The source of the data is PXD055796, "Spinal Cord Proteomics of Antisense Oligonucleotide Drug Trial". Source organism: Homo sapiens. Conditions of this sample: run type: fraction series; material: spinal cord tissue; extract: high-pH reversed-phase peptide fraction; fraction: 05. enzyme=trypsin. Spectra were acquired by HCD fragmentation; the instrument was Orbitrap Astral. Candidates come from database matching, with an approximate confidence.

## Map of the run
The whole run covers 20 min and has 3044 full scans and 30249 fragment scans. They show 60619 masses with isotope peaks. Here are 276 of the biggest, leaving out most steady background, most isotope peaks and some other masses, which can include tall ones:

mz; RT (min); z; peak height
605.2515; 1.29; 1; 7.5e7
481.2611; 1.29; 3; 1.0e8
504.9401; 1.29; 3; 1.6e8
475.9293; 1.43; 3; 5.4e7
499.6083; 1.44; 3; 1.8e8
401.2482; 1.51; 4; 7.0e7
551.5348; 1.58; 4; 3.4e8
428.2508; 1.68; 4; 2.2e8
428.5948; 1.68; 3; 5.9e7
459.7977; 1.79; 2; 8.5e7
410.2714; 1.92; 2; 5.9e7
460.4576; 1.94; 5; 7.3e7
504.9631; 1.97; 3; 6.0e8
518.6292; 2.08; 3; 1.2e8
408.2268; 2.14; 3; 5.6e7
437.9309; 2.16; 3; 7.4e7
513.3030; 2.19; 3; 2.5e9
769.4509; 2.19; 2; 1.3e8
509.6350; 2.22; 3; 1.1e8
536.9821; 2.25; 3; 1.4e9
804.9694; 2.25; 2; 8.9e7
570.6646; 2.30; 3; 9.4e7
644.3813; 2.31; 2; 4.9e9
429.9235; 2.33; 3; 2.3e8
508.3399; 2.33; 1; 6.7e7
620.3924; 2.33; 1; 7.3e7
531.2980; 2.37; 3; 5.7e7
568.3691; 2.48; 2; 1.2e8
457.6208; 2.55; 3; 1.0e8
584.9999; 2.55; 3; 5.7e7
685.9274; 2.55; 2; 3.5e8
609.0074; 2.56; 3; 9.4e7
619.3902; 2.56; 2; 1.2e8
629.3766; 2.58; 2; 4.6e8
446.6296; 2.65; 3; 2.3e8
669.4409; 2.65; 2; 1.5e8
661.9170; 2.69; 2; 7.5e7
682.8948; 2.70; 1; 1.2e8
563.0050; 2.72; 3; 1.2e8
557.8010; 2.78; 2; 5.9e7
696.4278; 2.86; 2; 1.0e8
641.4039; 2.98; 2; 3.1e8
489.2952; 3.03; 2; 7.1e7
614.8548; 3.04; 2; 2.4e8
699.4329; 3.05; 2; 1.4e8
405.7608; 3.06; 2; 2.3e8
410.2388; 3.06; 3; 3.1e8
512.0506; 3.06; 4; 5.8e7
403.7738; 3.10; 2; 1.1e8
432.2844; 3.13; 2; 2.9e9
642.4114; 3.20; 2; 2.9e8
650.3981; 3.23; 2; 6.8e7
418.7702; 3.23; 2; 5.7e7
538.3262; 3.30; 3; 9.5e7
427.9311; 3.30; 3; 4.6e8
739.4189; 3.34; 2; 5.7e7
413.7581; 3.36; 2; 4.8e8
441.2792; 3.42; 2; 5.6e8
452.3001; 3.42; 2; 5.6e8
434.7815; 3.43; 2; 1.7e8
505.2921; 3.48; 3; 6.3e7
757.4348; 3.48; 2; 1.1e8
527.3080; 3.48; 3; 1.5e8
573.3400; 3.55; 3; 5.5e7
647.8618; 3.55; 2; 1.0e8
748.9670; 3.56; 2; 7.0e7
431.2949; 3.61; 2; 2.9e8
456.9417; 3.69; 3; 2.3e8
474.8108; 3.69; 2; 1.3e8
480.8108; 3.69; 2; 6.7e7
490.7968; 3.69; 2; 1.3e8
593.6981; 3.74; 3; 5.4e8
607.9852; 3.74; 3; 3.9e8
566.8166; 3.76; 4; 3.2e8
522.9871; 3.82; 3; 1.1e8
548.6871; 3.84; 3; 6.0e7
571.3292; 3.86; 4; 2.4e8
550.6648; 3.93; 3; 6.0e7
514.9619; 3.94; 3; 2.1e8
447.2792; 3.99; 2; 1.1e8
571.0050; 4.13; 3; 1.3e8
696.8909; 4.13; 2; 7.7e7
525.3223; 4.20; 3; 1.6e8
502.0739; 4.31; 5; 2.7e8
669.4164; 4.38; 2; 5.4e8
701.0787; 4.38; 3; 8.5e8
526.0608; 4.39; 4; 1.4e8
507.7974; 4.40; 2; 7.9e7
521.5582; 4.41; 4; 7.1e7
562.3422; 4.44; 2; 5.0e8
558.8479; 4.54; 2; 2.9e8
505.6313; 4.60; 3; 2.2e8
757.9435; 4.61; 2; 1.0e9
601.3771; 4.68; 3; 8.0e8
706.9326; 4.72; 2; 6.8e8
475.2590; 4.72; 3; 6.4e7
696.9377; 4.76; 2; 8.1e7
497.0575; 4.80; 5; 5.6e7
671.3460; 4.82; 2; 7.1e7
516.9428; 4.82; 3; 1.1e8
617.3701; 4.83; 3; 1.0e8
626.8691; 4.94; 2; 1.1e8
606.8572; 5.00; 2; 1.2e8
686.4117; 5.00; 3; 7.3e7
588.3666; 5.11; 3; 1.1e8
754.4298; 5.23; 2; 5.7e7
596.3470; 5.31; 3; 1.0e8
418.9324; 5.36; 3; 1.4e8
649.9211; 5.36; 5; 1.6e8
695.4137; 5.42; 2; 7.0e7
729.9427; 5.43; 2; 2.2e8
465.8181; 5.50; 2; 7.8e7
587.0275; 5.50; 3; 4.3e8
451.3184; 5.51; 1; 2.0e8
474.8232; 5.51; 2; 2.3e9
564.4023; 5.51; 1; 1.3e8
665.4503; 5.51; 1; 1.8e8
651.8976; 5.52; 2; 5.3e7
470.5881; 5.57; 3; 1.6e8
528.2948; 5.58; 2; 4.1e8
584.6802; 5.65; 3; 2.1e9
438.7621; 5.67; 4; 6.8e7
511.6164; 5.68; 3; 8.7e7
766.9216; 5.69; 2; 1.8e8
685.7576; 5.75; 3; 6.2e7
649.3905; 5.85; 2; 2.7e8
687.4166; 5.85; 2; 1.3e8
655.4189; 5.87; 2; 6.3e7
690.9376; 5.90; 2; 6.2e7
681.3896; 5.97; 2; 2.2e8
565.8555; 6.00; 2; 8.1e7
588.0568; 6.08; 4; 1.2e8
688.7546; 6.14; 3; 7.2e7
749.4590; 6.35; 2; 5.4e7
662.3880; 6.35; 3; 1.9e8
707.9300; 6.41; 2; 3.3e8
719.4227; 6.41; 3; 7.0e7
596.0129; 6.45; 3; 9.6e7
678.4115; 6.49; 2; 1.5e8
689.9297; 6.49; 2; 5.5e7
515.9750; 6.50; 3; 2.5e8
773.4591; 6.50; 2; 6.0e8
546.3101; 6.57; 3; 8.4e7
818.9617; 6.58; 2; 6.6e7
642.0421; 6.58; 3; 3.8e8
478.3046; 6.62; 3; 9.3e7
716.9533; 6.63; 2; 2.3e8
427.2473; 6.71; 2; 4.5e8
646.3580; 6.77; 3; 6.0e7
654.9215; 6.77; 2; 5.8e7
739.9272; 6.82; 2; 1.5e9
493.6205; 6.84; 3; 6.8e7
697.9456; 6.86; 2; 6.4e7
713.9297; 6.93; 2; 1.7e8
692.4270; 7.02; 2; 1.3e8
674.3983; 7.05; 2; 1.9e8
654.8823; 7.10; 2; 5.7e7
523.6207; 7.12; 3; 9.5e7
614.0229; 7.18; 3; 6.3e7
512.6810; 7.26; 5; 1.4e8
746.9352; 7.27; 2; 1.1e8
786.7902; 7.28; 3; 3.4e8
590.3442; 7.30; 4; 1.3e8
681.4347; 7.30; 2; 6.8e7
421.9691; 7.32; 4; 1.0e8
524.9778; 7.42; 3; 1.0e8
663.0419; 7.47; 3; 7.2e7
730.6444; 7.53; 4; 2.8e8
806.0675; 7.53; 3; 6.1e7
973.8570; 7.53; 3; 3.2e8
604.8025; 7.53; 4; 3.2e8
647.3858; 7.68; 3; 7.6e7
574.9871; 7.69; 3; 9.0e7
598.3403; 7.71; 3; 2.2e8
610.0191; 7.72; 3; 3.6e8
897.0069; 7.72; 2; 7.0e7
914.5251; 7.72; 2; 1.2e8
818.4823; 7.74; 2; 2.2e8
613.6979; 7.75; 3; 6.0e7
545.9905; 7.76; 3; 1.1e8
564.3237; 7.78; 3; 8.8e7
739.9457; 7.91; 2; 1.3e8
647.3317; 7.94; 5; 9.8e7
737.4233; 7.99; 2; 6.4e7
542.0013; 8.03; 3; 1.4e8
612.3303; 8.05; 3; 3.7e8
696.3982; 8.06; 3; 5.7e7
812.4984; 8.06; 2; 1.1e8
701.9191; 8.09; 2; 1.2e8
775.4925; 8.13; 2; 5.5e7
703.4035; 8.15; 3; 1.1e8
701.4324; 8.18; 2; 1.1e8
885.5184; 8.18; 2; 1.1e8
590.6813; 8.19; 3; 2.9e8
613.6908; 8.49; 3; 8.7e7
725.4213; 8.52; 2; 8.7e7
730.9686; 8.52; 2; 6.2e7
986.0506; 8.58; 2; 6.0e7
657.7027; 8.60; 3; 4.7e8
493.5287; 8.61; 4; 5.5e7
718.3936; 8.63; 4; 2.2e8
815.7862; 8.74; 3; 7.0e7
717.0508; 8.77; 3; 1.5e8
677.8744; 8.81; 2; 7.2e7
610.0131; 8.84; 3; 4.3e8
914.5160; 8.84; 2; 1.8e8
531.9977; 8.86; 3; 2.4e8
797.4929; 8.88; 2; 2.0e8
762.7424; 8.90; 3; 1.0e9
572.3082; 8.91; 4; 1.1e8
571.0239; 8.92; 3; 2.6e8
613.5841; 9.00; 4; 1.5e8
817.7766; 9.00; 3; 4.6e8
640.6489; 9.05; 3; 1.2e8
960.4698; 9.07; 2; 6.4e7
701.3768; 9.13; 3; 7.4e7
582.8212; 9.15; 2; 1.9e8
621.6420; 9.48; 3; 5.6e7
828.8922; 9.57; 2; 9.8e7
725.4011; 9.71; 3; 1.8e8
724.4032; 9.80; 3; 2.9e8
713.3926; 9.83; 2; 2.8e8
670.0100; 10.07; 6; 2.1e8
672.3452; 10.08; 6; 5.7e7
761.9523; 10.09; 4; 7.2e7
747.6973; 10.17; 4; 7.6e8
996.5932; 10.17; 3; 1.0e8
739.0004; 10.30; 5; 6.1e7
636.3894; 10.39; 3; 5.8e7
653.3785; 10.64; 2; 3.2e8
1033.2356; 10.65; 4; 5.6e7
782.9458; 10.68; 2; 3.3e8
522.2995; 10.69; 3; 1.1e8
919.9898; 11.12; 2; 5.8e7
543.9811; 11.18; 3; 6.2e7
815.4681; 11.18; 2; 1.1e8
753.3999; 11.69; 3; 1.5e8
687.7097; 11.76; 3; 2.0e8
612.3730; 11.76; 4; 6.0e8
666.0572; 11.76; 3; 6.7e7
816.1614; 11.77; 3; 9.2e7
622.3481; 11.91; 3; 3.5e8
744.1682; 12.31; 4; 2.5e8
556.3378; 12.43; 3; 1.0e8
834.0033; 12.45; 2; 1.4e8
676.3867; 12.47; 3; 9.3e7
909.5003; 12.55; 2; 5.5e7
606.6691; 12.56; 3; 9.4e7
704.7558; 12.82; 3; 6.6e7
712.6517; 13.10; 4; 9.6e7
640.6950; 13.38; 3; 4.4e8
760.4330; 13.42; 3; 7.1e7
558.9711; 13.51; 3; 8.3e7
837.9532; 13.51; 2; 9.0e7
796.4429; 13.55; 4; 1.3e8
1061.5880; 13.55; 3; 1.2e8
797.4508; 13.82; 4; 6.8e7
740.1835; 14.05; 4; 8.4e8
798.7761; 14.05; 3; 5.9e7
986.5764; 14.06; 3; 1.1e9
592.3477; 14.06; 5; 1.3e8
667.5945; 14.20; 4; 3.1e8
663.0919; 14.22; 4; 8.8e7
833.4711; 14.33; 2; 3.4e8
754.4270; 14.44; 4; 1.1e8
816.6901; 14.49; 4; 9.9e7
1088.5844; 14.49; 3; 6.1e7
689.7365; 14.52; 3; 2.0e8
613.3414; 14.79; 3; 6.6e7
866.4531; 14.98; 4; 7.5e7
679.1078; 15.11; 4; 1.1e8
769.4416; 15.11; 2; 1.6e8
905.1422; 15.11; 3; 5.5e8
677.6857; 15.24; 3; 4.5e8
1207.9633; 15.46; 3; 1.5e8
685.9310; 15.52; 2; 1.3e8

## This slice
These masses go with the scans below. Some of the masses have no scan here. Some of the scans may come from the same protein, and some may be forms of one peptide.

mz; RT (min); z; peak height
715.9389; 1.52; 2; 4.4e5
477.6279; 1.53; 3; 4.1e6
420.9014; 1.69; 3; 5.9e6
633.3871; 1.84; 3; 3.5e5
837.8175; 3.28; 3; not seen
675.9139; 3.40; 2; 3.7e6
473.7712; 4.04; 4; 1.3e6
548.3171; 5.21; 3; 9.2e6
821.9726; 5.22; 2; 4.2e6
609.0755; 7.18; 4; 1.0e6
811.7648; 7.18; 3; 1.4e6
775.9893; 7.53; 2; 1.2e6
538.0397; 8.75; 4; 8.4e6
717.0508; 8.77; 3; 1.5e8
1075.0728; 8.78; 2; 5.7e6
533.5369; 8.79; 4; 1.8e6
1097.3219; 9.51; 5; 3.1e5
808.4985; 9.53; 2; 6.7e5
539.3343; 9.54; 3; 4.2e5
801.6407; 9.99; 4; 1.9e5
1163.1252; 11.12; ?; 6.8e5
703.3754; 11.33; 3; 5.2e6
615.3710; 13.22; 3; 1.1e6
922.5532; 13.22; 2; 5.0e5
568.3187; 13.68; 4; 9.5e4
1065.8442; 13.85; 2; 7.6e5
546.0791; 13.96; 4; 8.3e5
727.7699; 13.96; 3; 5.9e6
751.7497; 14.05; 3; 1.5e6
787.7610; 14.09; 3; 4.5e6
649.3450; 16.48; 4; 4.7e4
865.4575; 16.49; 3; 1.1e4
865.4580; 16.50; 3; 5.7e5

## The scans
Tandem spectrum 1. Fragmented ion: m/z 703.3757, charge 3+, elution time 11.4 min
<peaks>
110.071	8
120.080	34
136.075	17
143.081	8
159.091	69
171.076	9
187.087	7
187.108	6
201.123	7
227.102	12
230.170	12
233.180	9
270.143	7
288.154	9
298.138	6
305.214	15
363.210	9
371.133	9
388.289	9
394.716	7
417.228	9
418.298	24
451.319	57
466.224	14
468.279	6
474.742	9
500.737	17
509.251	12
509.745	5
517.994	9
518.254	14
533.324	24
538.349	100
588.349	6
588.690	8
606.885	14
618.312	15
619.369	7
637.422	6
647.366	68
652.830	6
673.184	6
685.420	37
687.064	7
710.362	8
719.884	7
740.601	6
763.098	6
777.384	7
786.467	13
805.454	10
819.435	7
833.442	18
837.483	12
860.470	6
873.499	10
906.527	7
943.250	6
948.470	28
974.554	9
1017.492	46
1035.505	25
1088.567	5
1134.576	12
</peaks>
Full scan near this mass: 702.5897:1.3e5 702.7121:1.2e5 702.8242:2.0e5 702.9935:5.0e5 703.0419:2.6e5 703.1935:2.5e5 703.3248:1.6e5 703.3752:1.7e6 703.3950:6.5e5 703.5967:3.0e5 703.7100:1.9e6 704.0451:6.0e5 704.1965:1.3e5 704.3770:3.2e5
Interpretation: (+304.21)-LDNWDSVTSTFSK(+304.21)
Chance of being right: 99%
Protein: Apolipoprotein A-I (APOA1, P02647)
Assignments: immonium F 120.080; immonium W 159.091; int SV 187.108; int VT 201.123; int SVT-H2O 270.143; int SVT 288.154; whole tag 305.214; b1 418.298; y1 451.319; b2 533.324; y2 538.349; a3 619.369; b3 647.366; y3 685.420; y4 786.467; a4 805.454; b4 833.442; y5 873.499; b5 948.470; y6 974.554; b6-H2O 1017.492; b6 1035.505; b7 1134.576

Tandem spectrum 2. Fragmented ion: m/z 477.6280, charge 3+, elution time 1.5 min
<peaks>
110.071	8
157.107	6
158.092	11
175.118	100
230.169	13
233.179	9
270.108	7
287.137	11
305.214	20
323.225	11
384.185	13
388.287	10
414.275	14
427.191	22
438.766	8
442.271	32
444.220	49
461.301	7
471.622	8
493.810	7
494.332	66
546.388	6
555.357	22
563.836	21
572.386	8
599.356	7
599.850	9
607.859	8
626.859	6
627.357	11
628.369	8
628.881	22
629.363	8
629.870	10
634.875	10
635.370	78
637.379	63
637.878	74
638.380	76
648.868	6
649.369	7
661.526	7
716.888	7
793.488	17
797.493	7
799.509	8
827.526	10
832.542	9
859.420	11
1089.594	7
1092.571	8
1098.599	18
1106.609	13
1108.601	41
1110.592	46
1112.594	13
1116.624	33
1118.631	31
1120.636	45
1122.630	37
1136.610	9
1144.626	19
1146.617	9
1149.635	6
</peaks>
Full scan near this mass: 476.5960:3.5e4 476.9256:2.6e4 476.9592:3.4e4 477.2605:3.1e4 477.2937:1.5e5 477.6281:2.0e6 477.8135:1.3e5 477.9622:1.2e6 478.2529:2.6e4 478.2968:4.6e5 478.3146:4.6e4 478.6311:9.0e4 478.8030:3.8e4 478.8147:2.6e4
Interpretation: (+304.21)-HLK(+304.21)PGDR
Chance of being right: 95%
Protein: Sorbitol dehydrogenase (SORD, Q00796)
Assignments: immonium H 110.071; y1-H2O 157.107; y1-NH3 158.092; y1 175.118; int PGD 270.108; whole tag 305.214; a1 414.275; y4-NH3 427.191; y5(2+) 438.766; b1 442.271; y4 444.220; precursor-H2O(3+) 471.622; b3(2+) 494.332; b2 555.357; b6(2+) 628.881

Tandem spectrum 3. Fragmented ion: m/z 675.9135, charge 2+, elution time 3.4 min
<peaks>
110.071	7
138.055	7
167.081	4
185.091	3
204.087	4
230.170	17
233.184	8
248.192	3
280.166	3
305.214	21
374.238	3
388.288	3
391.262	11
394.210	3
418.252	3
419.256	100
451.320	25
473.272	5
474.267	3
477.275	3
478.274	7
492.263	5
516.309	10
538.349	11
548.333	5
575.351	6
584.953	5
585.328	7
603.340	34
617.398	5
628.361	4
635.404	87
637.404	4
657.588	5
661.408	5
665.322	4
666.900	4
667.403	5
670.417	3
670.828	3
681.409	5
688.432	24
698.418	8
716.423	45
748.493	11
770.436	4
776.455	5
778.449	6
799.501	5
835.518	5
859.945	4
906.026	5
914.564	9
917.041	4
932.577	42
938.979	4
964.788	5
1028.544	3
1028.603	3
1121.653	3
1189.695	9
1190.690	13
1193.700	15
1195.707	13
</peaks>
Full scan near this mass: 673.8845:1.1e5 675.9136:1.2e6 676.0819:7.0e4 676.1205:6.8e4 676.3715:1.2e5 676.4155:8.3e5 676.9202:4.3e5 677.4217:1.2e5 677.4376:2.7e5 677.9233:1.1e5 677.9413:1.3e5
Interpretation: (+304.21)-NPSLPSK(+304.21)
Chance of being right: 99%
Protein: Epidermal growth factor receptor substrate 15-like 1 (EPS15L1, Q9UBC2)
Assignments: int PS-H2O 167.081; int PS 185.091; whole tag 305.214; a1 391.262; b1 419.256; y1 451.320; b2 516.309; y2 538.349; a3 575.351; b3-H2O 585.328; b3 603.340; y3-H2O 617.398; y3 635.404; precursor-NH3(2+) 667.403; a4 688.432; b4-H2O 698.418; b4 716.423; y4 748.493; y5 835.518; y6-H2O 914.564; y6 932.577

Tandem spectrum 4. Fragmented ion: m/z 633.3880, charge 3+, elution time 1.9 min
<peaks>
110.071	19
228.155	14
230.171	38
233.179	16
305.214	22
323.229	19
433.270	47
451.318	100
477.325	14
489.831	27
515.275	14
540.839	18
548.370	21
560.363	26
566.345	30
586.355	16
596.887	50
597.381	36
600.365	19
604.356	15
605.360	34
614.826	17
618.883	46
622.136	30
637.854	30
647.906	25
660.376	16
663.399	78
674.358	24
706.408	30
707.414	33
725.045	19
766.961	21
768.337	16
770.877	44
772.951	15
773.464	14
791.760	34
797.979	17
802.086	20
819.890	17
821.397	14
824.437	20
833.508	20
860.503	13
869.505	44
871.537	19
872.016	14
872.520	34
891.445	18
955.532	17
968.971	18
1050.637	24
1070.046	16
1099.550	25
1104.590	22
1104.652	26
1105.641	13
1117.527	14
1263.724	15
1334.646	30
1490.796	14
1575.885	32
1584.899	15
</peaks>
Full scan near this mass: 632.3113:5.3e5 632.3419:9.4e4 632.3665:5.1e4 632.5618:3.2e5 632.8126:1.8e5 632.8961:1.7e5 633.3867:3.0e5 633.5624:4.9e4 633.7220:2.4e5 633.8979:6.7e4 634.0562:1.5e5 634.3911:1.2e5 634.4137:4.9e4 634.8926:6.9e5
Interpretation: (+304.21)-QATTPK(+304.21)PDK(+304.21)
Chance of being right: 99%
Protein: Biorientation of chromosomes in cell division protein 1-like 1 (BOD1L1, Q8NFC6)
Assignments: whole tag 305.214; b1 433.270; y1 451.318; y2 566.345; y5(2+) 596.887; b3 605.360; y3 663.399; b4 706.408

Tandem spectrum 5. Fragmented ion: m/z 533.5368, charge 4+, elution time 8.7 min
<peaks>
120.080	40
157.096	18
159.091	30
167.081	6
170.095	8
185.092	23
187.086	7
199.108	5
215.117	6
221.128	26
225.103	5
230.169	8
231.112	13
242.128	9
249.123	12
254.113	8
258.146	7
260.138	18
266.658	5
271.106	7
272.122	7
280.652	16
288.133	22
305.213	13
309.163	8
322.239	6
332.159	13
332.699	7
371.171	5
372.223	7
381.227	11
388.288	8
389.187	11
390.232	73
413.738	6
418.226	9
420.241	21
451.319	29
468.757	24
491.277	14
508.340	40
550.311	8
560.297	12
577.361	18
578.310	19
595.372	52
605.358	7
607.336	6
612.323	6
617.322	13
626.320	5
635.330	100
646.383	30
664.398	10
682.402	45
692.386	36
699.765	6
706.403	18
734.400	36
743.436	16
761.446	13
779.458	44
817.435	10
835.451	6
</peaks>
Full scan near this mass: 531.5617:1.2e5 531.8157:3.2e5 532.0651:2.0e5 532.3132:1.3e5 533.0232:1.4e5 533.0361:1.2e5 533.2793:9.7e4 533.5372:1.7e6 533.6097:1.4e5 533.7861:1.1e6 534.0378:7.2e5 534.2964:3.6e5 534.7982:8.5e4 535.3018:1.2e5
Interpretation: unidentified

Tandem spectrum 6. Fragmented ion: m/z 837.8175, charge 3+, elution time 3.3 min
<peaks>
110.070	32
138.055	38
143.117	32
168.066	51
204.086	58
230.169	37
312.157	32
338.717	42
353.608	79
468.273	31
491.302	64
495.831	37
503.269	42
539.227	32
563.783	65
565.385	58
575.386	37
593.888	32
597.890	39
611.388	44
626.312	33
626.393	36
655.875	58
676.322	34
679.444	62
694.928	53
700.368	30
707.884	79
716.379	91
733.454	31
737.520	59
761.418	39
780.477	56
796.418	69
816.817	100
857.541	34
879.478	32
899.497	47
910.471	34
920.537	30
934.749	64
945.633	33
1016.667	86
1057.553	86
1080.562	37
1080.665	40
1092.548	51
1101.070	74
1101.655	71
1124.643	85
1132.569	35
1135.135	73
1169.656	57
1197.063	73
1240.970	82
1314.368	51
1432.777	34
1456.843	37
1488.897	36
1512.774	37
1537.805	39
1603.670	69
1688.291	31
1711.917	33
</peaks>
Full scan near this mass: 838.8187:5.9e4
Interpretation: (+304.21)-K(+304.21)PM(+15.99)VLGHEASGTVEK(+304.21)
Chance of being right: 90%
Protein: Sorbitol dehydrogenase (SORD, Q00796)
Assignments: immonium H 110.070; b3(2+) 491.302; y3 679.444; y11-NH3(2+) 707.884; y11(2+) 716.379; b1 737.520; y4 780.477; b4-CH4SO 1016.667; b4 1080.665

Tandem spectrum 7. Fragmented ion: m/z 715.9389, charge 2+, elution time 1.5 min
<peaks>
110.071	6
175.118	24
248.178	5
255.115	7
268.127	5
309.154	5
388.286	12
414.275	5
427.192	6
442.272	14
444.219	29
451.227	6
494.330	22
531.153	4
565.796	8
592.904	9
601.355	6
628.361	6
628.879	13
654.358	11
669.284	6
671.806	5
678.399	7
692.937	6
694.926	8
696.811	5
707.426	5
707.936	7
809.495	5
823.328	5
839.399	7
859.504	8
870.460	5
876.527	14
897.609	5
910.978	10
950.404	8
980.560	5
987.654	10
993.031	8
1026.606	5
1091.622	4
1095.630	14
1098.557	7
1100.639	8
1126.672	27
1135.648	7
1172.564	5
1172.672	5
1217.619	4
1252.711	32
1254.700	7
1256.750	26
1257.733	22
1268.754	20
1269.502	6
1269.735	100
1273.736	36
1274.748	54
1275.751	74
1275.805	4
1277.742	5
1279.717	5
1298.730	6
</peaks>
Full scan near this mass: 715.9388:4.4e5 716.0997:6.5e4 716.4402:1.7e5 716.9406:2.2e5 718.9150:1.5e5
The same neutral mass as scan 2, at another charge and at about the same time. Recurring here: scan 2's b1, b6(2+), y1 and y4.
Interpretation: (+304.21)-HLK(+304.21)PGDR
Chance of being right: 85%
Protein: Sorbitol dehydrogenase (SORD, Q00796)
Assignments: immonium H 110.071; y1 175.118; a1 414.275; y4-NH3 427.192; b1 442.272; y4 444.219; b6(2+) 628.879; precursor-NH3(2+) 707.426; y5 876.527; b3 987.654; b6 1256.750

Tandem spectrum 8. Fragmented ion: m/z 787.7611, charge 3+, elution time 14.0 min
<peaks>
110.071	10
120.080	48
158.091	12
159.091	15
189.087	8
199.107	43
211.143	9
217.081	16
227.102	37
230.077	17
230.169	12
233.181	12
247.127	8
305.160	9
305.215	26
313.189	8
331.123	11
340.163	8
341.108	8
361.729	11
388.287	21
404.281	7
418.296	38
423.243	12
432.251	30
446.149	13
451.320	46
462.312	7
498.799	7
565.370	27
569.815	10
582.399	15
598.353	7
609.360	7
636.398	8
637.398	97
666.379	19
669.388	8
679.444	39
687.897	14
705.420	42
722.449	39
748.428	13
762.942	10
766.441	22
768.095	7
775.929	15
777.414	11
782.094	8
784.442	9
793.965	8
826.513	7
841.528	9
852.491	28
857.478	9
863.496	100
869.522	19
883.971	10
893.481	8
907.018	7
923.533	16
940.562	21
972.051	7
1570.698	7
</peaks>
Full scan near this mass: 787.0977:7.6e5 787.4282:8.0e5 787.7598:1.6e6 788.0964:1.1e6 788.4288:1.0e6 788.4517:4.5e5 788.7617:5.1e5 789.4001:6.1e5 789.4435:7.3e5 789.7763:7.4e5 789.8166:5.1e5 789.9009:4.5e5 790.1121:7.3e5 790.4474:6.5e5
Interpretation: (+304.21)-LFR(+0.98)FASENDLPEWK(+304.21)
Chance of being right: 90%
Protein: Ran-specific GTPase-activating protein (RANBP1, P43487)
Assignments: immonium F 120.080; immonium W 159.091; int SE-CO 189.087; int PE-CO 199.107; int LP 211.143; int SE 217.081; int PE 227.102; int ND 230.077; int FR(+0.98) 305.160; whole tag 305.215; int SEN 331.123; b3(2+) 361.729; b1 418.296; y4-H2O(2+) 423.243; y4(2+) 432.251; int SEND 446.149; y1 451.320; b2 565.370; b7-H2O(2+) 569.815; y2 637.398; b3-NH3 705.420; b3 722.449; y3-H2O 748.428; y3 766.441; precursor-NH3(3+) 782.094; a4 841.528; b4-NH3 852.491; y4 863.496; b4 869.522; b5-NH3 923.533; b5 940.562

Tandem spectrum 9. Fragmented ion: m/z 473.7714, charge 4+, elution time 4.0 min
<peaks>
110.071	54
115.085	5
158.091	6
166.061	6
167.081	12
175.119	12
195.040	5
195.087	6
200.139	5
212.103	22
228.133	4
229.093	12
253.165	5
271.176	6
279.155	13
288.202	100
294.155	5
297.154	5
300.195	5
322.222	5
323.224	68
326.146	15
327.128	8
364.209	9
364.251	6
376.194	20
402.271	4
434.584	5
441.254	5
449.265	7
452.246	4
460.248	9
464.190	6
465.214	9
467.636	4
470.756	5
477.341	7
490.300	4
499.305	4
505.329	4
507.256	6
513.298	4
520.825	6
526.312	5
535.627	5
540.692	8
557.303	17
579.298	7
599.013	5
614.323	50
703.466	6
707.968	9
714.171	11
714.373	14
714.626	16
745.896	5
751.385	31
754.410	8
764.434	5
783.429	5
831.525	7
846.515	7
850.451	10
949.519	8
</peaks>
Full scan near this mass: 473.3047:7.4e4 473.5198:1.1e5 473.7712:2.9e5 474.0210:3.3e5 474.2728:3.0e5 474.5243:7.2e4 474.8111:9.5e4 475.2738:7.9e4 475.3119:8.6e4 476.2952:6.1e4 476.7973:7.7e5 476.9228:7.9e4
Interpretation: (+304.21)-PNNLSLVVHGPGDLR
Chance of being right: 99%
Protein: Sorbitol dehydrogenase (SORD, Q00796)
Assignments: immonium H 110.071; y1-NH3 158.091; y1 175.119; int HG 195.087; int NL-CO 200.139; int GPG 212.103; int NL 228.133; int NN 229.093; y2-NH3 271.176; y5(2+) 279.155; y2 288.202; int VHG 294.155; int GPGD 327.128; y7(2+) 376.194; b1 402.271; y4 460.248; y5 557.303; y6 614.323; y14(2+) 745.896; y7 751.385; y8 850.451; y9 949.519

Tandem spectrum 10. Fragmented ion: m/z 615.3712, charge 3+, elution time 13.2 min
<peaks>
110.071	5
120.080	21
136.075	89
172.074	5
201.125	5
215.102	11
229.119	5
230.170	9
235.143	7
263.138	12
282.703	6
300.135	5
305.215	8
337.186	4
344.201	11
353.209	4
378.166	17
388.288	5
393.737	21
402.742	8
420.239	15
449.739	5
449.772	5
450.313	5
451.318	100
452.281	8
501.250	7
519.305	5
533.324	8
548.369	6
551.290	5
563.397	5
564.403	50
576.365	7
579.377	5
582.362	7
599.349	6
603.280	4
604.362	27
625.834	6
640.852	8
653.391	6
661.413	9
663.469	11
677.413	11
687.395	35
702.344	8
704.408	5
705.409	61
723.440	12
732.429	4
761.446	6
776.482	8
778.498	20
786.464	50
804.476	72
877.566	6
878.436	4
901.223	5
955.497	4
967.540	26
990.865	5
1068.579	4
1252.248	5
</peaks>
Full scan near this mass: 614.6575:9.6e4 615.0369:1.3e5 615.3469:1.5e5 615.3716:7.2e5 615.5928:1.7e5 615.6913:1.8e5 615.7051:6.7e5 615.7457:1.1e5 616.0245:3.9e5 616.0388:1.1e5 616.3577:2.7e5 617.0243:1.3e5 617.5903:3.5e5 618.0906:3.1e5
Interpretation: (+304.21)-DLATVYVDVLK(+304.21)
Chance of being right: 99%
Protein: Apolipoprotein A-I (APOA1, P02647)
Assignments: immonium Y 136.075; int TV 201.125; int VD 215.102; int VY-CO 235.143; int VY 263.138; y2(2+) 282.703; whole tag 305.215; int YVD 378.166; b1 420.239; y1 451.318; b2 533.324; y2 564.403; a3 576.365; b3 604.362; y3 663.469; a4 677.413; b4-H2O 687.395; b4 705.409; a5 776.482; y4 778.498; b5-H2O 786.464; b5 804.476; y5 877.566; b6 967.540

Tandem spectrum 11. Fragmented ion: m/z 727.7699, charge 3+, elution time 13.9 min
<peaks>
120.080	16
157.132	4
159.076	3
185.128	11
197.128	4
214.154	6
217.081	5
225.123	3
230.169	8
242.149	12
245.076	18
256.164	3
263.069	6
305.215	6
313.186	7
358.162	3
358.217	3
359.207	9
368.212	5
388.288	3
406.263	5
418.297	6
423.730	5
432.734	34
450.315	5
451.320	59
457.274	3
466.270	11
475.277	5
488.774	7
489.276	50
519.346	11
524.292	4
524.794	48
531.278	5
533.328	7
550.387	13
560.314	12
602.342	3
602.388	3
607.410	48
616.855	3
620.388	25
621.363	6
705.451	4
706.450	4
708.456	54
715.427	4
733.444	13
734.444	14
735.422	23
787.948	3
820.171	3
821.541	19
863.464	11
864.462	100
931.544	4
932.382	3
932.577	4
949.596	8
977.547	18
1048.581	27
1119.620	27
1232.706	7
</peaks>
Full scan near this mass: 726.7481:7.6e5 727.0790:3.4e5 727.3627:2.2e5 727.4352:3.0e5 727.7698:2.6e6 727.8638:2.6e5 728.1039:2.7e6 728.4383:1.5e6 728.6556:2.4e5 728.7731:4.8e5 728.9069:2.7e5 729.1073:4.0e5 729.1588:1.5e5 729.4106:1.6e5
Interpretation: (+304.21)-TLTDELAALQITGVK(+304.21)
Chance of being right: 99%
Protein: Estradiol 17-beta-dehydrogenase 11 (HSD17B11, Q8NBQ5)
Assignments: int LA-CO 157.132; int TG 159.076; int LA 185.128; int LQ-CO 214.154; int TD 217.081; int LQ 242.149; int DE 245.076; int LAA 256.164; whole tag 305.215; int ALQ 313.186; int DEL 358.162; b1 406.263; y1 451.320; b2 519.346; y2 550.387; b3-H2O 602.388; y3 607.410; b3 620.388; y4 708.456; y11-NH3(2+) 715.427; b4 735.422; y5 821.541; b5 864.462; y6-NH3 932.577; y6 949.596; b6 977.547; b7 1048.581; b8 1119.620; b9 1232.706

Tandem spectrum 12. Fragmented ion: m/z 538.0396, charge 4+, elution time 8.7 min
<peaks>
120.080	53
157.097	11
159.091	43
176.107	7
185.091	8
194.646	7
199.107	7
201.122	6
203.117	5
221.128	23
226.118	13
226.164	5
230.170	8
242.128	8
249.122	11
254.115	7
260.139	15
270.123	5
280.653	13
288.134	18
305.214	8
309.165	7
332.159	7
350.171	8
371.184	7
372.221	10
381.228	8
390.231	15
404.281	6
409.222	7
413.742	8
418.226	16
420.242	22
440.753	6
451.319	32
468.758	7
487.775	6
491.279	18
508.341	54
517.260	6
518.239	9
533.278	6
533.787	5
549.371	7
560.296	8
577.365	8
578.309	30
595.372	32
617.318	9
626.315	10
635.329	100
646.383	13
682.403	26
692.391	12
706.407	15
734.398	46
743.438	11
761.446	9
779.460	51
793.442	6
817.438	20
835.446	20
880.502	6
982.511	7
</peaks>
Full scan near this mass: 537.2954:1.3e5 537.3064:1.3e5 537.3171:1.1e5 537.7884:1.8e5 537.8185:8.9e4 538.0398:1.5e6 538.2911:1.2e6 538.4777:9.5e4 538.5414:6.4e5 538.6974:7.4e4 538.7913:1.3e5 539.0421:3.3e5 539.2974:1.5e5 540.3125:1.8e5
Interpretation: (+304.21)-DASGVTFTWTPSSGK(+304.21)
Chance of being right: 99%
Protein: Immunoglobulin heavy constant alpha 1 (IGHA1, P01876)
Assignments: immonium F 120.080; int GV 157.097; immonium W 159.091; int PS 185.091; int TP 199.107; int VT 201.122; int TF-CO 221.128; y1(2+) 226.164; int TF 249.122; int TW-CO 260.139; int TW-H2O 270.123; int TW 288.134; whole tag 305.214; int TFT-H2O 332.159; int TFT 350.171; y5-H2O(2+) 381.228; y5(2+) 390.231; b1 420.242; y6(2+) 440.753; y1 451.319; b2 491.279; y2 508.341; y7(2+) 533.787; b3-H2O 560.296; y3-H2O 577.365; b3 578.309; y3 595.372; b4-H2O 617.318; b4 635.329; y4 682.403; a5 706.407; b5 734.398; y5-H2O 761.446; y5 779.460; b6-H2O 817.438; b6 835.446; y6 880.502; b7 982.511

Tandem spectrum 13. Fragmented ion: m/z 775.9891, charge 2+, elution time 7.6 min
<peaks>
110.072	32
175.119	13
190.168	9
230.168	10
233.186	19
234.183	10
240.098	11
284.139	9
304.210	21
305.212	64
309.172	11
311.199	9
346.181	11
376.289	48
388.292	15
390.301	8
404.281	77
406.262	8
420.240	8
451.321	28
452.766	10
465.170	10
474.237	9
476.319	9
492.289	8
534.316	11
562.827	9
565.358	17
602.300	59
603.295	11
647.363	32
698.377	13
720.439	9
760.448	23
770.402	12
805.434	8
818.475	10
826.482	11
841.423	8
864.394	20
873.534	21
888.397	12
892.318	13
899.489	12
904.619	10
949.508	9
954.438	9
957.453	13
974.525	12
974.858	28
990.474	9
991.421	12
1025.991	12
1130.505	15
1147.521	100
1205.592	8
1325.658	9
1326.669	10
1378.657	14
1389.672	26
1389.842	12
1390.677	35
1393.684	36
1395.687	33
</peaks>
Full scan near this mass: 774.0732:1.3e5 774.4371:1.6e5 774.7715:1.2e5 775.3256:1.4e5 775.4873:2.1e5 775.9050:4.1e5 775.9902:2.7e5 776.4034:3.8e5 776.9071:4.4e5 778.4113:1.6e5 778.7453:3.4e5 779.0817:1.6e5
Interpretation: (+304.21)-ENVILINK(+304.21)
Chance of being right: 70%
Protein: Large subunit GTPase 1 homolog (LSG1, Q9H089), if the peptide is right
Assignments: whole tag 305.212; a1 406.262; y1 451.321; y2 565.358; b3 647.363; b4 760.448; b5 873.534; y5 904.619

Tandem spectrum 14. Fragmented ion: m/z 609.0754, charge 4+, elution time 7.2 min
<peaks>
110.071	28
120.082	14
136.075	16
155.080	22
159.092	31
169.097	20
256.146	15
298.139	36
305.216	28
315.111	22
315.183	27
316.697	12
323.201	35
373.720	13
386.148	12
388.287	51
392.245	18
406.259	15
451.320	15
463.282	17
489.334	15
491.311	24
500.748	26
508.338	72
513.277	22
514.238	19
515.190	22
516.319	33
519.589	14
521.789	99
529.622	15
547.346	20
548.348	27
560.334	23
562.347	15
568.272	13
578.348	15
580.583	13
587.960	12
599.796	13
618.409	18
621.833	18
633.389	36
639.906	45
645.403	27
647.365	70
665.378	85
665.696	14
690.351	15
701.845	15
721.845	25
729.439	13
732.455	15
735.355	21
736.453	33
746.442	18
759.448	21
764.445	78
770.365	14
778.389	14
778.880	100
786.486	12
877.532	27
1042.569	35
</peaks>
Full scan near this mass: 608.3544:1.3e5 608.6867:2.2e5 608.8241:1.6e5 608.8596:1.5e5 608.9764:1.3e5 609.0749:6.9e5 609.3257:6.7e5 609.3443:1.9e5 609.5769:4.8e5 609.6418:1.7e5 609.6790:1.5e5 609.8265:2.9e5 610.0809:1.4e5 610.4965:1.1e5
Interpretation: (+304.21)-SVSSVLPGC(+57.02)AEPWNHGK(+304.21)
Chance of being right: 99%
Protein: Immunoglobulin heavy constant alpha 1 (IGHA1, P01876)
Assignments: immonium H 110.071; int PG 155.080; immonium W 159.092; int AEP 298.139; whole tag 305.216; int PGC(+57.02) 315.111; y3(2+) 323.201; int PGC(+57.02)A 386.148; b1 392.245; y1 451.320; b2 491.311; y2 508.338; y6-NH3(2+) 513.277; int PGC(+57.02)AE 515.190; y11(3+) 519.589; y6(2+) 521.789; b3-H2O 560.334; b3 578.348; y8(2+) 621.833; y3 645.403; b4-H2O 647.365; b4 665.378; y9(2+) 701.845; y10-NH3(2+) 721.845; a5 736.453; b5-H2O 746.442; y4 759.448; b5 764.445; y11-NH3(2+) 770.365; y11(2+) 778.880; b6 877.532; y6 1042.569

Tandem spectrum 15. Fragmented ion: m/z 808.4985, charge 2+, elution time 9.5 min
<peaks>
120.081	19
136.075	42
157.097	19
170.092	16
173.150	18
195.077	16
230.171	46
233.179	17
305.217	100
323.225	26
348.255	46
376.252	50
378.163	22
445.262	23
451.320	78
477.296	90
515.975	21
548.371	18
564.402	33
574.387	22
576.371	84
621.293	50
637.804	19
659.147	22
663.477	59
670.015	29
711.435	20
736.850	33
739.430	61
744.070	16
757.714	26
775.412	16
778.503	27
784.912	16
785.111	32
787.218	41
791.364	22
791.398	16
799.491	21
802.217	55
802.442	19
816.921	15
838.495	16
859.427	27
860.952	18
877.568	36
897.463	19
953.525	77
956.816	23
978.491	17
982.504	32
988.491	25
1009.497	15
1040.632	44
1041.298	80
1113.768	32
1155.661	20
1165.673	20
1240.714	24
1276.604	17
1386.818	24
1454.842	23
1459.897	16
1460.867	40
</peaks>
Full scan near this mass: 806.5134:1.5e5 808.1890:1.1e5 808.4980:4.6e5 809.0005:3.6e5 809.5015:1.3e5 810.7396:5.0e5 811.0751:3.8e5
Compared with scan 10, the neutral mass is about 228.11 Da lighter. The peaks in common include scan 10's y1, y2, y3, y4 and y5. Shifted by that mass: that scan's b3 to 376.252 (b1 here), b4 to 477.296 (b2 here), b5 to 576.371 (b3 here), b6 to 739.430 (b4 here).
Interpretation: (+304.21)-ATVYVDVLK(+304.21)
Chance of being right: 99%
Protein: Apolipoprotein A-I (APOA1, P02647)
Assignments: immonium Y 136.075; whole tag 305.217; a1 348.255; b1 376.252; int YVD 378.163; y1 451.320; b2 477.296; a3 548.371; y2 564.402; b3 576.371; y3 663.477; a4 711.435; b4 739.430; y4 778.503; precursor-H2O(2+) 799.491; b5 838.495; y5 877.568; b6 953.525; y6 1040.632; b8 1165.673

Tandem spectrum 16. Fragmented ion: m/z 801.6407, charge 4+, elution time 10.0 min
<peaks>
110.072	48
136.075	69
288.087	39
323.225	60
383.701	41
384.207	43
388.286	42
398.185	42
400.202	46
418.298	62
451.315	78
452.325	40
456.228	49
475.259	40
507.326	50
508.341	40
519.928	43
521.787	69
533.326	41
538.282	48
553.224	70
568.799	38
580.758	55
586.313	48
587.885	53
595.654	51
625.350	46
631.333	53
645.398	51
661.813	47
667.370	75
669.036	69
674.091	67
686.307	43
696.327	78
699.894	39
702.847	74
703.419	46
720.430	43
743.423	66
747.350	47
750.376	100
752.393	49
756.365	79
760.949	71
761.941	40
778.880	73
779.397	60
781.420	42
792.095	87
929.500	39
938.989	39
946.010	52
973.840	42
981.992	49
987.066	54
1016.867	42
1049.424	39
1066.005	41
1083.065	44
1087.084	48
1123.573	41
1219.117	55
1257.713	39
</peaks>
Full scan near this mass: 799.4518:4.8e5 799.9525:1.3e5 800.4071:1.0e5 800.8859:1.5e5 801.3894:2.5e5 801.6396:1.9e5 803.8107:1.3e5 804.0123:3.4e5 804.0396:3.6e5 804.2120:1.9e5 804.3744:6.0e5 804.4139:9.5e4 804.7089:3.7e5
Interpretation: (+304.21)-DLC(+57.02)GC(+57.02)YSVSSVLPGC(+57.02)AEPWNHGK(+304.21) as its M+2 isotope
Chance of being right: 90%
Protein: Immunoglobulin heavy constant alpha 1 (IGHA1, P01876)
Assignments: immonium H 110.072; immonium Y 136.075; y1 451.315; y2 508.341; y6(2+) 521.787; b2 533.326; y7(2+) 586.313; y3 645.398; y22(4+) 696.327; b4 750.376; y11(2+) 778.880

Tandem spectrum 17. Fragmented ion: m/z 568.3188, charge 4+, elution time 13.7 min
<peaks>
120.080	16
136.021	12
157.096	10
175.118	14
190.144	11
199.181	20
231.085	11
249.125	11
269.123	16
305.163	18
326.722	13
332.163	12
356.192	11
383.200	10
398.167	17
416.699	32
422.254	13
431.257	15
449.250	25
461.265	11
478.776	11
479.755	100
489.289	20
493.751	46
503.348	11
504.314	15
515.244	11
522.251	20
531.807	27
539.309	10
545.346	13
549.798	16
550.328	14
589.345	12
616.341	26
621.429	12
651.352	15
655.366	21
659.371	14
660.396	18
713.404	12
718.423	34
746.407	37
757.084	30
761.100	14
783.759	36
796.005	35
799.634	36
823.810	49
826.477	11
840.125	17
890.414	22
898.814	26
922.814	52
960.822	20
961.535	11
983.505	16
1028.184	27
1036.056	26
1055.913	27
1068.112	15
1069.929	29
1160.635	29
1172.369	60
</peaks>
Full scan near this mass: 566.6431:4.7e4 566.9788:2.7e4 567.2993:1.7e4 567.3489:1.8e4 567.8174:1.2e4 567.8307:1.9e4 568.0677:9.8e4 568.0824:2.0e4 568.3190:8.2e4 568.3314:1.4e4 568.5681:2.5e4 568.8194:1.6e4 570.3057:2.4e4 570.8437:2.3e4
Interpretation: (+304.21)-IAAEHC(+57.02)IPLLTSLLEER as its M+1 isotope
Chance of being right: 45%
Protein: Exportin-4 (XPO4, Q9C0E2), if the peptide is right
Assignments: y1 175.118; b6(2+) 493.751; b9(2+) 655.366; y5 659.371; y12-H2O(2+) 713.404; y6 746.407; precursor(3+) 757.084; b5 826.477

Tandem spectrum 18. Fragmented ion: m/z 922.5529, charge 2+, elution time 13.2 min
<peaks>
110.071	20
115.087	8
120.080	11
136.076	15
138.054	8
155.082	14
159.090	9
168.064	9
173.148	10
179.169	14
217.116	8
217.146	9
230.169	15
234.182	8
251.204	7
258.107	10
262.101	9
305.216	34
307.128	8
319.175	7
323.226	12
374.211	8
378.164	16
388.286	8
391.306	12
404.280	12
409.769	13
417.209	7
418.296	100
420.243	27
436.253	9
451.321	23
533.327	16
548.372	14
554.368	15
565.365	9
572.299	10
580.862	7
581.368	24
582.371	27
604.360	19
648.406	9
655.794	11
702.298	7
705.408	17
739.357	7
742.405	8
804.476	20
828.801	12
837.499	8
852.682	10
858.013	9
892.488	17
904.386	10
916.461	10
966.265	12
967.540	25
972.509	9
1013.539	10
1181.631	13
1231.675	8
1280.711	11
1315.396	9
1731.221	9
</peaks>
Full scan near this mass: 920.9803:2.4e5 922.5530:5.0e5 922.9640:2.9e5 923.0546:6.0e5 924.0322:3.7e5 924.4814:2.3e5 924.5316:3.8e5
The same neutral mass as scan 10, at another charge and at about the same time. Recurring here: scan 10's b1, b2, b3, b4, b5, b6 and y1.
Interpretation: (+304.21)-DLATVYVDVLK(+304.21)
Chance of being right: 99%
Protein: Apolipoprotein A-I (APOA1, P02647)
Assignments: immonium Y 136.076; whole tag 305.216; int YVD 378.164; b1 420.243; y1 451.321; b2 533.327; b3 604.360; b4 705.408; b5 804.476; b6 967.540; b8 1181.631; b9 1280.711

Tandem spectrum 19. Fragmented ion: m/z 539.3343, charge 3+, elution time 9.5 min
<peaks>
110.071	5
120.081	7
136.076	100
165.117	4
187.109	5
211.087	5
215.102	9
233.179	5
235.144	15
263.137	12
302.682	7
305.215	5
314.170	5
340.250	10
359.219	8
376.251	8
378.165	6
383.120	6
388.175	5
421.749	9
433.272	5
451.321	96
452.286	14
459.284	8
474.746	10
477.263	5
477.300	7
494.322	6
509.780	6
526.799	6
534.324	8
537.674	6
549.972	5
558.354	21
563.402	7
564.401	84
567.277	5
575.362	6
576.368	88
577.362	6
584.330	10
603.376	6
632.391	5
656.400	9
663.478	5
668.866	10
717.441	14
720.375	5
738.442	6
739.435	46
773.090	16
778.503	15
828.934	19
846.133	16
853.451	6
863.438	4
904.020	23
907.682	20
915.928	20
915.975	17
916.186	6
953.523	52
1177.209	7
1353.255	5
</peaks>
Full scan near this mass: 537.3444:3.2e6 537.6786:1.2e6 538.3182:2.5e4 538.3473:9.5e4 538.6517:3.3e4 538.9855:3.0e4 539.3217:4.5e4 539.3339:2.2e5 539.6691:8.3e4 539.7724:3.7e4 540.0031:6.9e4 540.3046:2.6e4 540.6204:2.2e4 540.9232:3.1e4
Same neutral mass as scan 15, in a different charge state and at about the same time. The peaks in common include scan 15's b2, b3, b4, b6, y1, y2, y3 and y4.
Interpretation: (+304.21)-ATVYVDVLK(+304.21)
Chance of being right: 99%
Protein: Apolipoprotein A-I (APOA1, P02647)
Assignments: immonium Y 136.076; int VD-CO 187.109; int VD 215.102; int VY-CO 235.144; int VY 263.137; whole tag 305.215; int VDV 314.170; b1 376.251; int YVD 378.165; y1 451.321; b2-H2O 459.284; b2 477.300; b3-H2O 558.354; y2 564.401; b3 576.368; y3 663.478; b4 739.435; y4 778.503; b6 953.523

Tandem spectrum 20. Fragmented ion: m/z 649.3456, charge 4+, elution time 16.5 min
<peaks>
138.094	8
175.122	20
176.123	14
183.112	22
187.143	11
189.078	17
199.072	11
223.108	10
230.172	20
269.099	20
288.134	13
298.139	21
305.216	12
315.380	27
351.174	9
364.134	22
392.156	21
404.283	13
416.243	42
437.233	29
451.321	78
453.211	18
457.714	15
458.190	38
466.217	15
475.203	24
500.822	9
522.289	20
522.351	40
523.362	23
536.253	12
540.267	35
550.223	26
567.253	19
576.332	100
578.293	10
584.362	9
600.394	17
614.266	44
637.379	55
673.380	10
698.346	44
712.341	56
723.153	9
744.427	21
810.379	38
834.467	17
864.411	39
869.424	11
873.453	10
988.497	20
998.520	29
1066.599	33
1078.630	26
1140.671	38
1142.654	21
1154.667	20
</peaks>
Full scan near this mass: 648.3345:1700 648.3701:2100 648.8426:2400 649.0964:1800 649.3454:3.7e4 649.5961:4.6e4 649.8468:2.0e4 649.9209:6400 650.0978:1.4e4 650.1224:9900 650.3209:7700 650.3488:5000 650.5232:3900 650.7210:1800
Interpretation: (+304.21)-VGDPAEDFGTFFSAVIDAK(+304.21)
Chance of being right: 99%
Protein: Delta-1-pyrroline-5-carboxylate dehydrogenase, mitochondrial (ALDH4A1, P30038)
Assignments: int PAE 298.139; whole tag 305.216; b1 404.283; y1 451.321; int FGTF 453.211; y2 522.351; b3 576.332; y3 637.379; b4 673.380; b5 744.427; b6 873.453; b7 988.497; y8 1154.667

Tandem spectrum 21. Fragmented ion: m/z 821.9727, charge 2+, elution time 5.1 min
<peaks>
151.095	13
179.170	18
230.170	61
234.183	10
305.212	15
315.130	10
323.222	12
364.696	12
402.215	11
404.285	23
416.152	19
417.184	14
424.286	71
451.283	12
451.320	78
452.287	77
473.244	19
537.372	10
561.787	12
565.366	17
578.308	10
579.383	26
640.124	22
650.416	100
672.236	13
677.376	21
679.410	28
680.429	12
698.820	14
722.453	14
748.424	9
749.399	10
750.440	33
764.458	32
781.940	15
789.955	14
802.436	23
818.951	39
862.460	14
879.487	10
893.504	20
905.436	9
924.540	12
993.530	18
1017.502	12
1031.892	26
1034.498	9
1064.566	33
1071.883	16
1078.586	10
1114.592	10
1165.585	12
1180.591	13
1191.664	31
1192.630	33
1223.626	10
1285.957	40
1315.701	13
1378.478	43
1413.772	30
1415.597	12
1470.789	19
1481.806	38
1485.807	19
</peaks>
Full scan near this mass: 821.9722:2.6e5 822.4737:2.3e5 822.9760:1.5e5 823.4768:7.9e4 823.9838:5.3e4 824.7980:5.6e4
Interpretation: (+304.21)-FLNAENAQK(+304.21)
Chance of being right: 99%
Protein: Ran-specific GTPase-activating protein (RANBP1, P43487)
Assignments: whole tag 305.212; int NAE 315.130; a1 424.286; y1 451.320; b1 452.287; a2 537.372; b2 565.366; y2 579.383; y3 650.416; b3 679.410; a4 722.453; b4 750.440; y4 764.458; b5-NH3 862.460; b5 879.487; y5 893.504; b6 993.530; b7 1064.566; y7 1078.586; y8 1191.664; b8 1192.630

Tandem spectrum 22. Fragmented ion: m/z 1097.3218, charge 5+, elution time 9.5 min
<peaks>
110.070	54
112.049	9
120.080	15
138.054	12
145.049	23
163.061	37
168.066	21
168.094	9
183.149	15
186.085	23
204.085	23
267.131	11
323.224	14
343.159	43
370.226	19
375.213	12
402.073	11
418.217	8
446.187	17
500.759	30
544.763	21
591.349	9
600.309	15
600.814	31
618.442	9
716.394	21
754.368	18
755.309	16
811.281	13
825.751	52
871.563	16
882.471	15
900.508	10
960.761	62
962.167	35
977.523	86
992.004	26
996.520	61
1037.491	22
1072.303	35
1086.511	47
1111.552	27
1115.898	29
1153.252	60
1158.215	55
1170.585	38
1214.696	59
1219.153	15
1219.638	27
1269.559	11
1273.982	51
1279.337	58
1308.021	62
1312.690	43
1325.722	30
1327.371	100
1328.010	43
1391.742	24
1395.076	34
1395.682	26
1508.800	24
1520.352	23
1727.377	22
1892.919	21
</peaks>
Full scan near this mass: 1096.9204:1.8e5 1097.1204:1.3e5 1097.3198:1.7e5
Interpretation: unassigned

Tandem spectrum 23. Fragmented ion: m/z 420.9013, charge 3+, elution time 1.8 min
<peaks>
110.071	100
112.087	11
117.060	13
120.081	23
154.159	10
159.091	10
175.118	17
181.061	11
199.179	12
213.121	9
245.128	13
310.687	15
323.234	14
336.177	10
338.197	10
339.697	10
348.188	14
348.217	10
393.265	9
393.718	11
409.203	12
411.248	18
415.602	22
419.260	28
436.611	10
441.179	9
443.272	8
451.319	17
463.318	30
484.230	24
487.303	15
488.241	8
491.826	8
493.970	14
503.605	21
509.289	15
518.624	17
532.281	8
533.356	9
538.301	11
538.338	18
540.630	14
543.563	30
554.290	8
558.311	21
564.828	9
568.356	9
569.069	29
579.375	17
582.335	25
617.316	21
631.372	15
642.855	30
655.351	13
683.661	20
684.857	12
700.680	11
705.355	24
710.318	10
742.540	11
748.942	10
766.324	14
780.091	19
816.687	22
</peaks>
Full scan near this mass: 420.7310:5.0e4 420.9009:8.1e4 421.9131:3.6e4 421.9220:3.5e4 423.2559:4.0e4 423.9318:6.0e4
Interpretation: (+304.21)-NFHFVHR
Chance of being right: 95%
Protein: Delta-1-pyrroline-5-carboxylate dehydrogenase, mitochondrial (ALDH4A1, P30038)
Assignments: immonium H 110.071; immonium R-NH3 112.087; immonium F 120.081; y1 175.118; y5(2+) 348.188; y3 411.248; b1 419.260; a2 538.338; y4 558.311

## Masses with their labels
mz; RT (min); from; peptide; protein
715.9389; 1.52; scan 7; (+304.21)-HLK(+304.21)PGDR; SORD
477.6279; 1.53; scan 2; (+304.21)-HLK(+304.21)PGDR; SORD
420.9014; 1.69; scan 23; (+304.21)-NFHFVHR; ALDH4A1
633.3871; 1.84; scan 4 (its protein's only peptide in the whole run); (+304.21)-QATTPK(+304.21)PDK(+304.21); BOD1L1 (rests on one peptide)
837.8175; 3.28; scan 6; (+304.21)-K(+304.21)PM(+15.99)VLGHEASGTVEK(+304.21); SORD
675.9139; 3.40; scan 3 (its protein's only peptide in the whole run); (+304.21)-NPSLPSK(+304.21); EPS15L1 (rests on one peptide)
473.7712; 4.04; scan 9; (+304.21)-PNNLSLVVHGPGDLR; SORD
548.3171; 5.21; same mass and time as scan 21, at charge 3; (+304.21)-FLNAENAQK(+304.21); RANBP1
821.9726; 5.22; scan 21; (+304.21)-FLNAENAQK(+304.21); RANBP1
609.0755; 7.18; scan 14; (+304.21)-SVSSVLPGC(+57.02)AEPWNHGK(+304.21); IGHA1
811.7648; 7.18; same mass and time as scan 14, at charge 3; (+304.21)-SVSSVLPGC(+57.02)AEPWNHGK(+304.21); IGHA1
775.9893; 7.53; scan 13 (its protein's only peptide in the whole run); (+304.21)-ENVILINK(+304.21) (uncertain); LSG1, if the peptide is right (rests on one peptide)
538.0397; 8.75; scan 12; (+304.21)-DASGVTFTWTPSSGK(+304.21); IGHA1
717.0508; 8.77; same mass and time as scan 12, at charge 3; (+304.21)-DASGVTFTWTPSSGK(+304.21); IGHA1
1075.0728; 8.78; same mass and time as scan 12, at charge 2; (+304.21)-DASGVTFTWTPSSGK(+304.21); IGHA1
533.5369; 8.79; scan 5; not assigned; -
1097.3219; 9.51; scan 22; not assigned; -
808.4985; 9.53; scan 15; (+304.21)-ATVYVDVLK(+304.21); APOA1
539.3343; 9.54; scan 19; (+304.21)-ATVYVDVLK(+304.21); APOA1
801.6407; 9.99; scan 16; (+304.21)-DLC(+57.02)GC(+57.02)YSVSSVLPGC(+57.02)AEPWNHGK(+304.21) as its M+2 isotope; IGHA1
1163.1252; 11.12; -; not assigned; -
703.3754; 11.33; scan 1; (+304.21)-LDNWDSVTSTFSK(+304.21); APOA1
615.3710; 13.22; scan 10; (+304.21)-DLATVYVDVLK(+304.21); APOA1
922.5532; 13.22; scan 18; (+304.21)-DLATVYVDVLK(+304.21); APOA1
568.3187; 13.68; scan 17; (+304.21)-IAAEHC(+57.02)IPLLTSLLEER as its M+1 isotope (only a guess); XPO4, if the peptide is right
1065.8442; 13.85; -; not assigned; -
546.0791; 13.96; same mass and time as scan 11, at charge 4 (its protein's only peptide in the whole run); (+304.21)-TLTDELAALQITGVK(+304.21); HSD17B11 (rests on one peptide)
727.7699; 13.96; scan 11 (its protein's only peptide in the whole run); (+304.21)-TLTDELAALQITGVK(+304.21); HSD17B11 (rests on one peptide)
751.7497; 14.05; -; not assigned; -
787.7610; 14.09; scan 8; (+304.21)-LFR(+0.98)FASENDLPEWK(+304.21); RANBP1
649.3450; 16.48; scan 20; (+304.21)-VGDPAEDFGTFFSAVIDAK(+304.21); ALDH4A1
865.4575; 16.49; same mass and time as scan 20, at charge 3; (+304.21)-VGDPAEDFGTFFSAVIDAK(+304.21); ALDH4A1
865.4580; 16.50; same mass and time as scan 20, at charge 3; (+304.21)-VGDPAEDFGTFFSAVIDAK(+304.21); ALDH4A1

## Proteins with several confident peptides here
- Scans 1, 10, 15, 18 and 19: 3 peptides of Apolipoprotein A-I (APOA1, P02647). These scans cover residues 37-47 and 71-83 of its 267 residues.
- Scans 2, 6, 7 and 9: 3 peptides of Sorbitol dehydrogenase (SORD, Q00796). These scans cover residues 7-21, 64-78 and 85-91 of its 357 residues.
- Scans 8 and 21: 2 peptides of Ran-specific GTPase-activating protein (RANBP1, P43487). These scans cover residues 55-68 and 142-150 of its 201 residues.
- Scans 12, 14 and 16: 3 peptides of Immunoglobulin heavy constant alpha 1 (IGHA1, P01876). These scans cover residues 154-168 and 178-200 of its 398 residues.
- Scans 20 and 23: 2 peptides of Delta-1-pyrroline-5-carboxylate dehydrogenase, mitochondrial (ALDH4A1, P30038). These scans cover residues 319-325 and 377-395 of its 563 residues.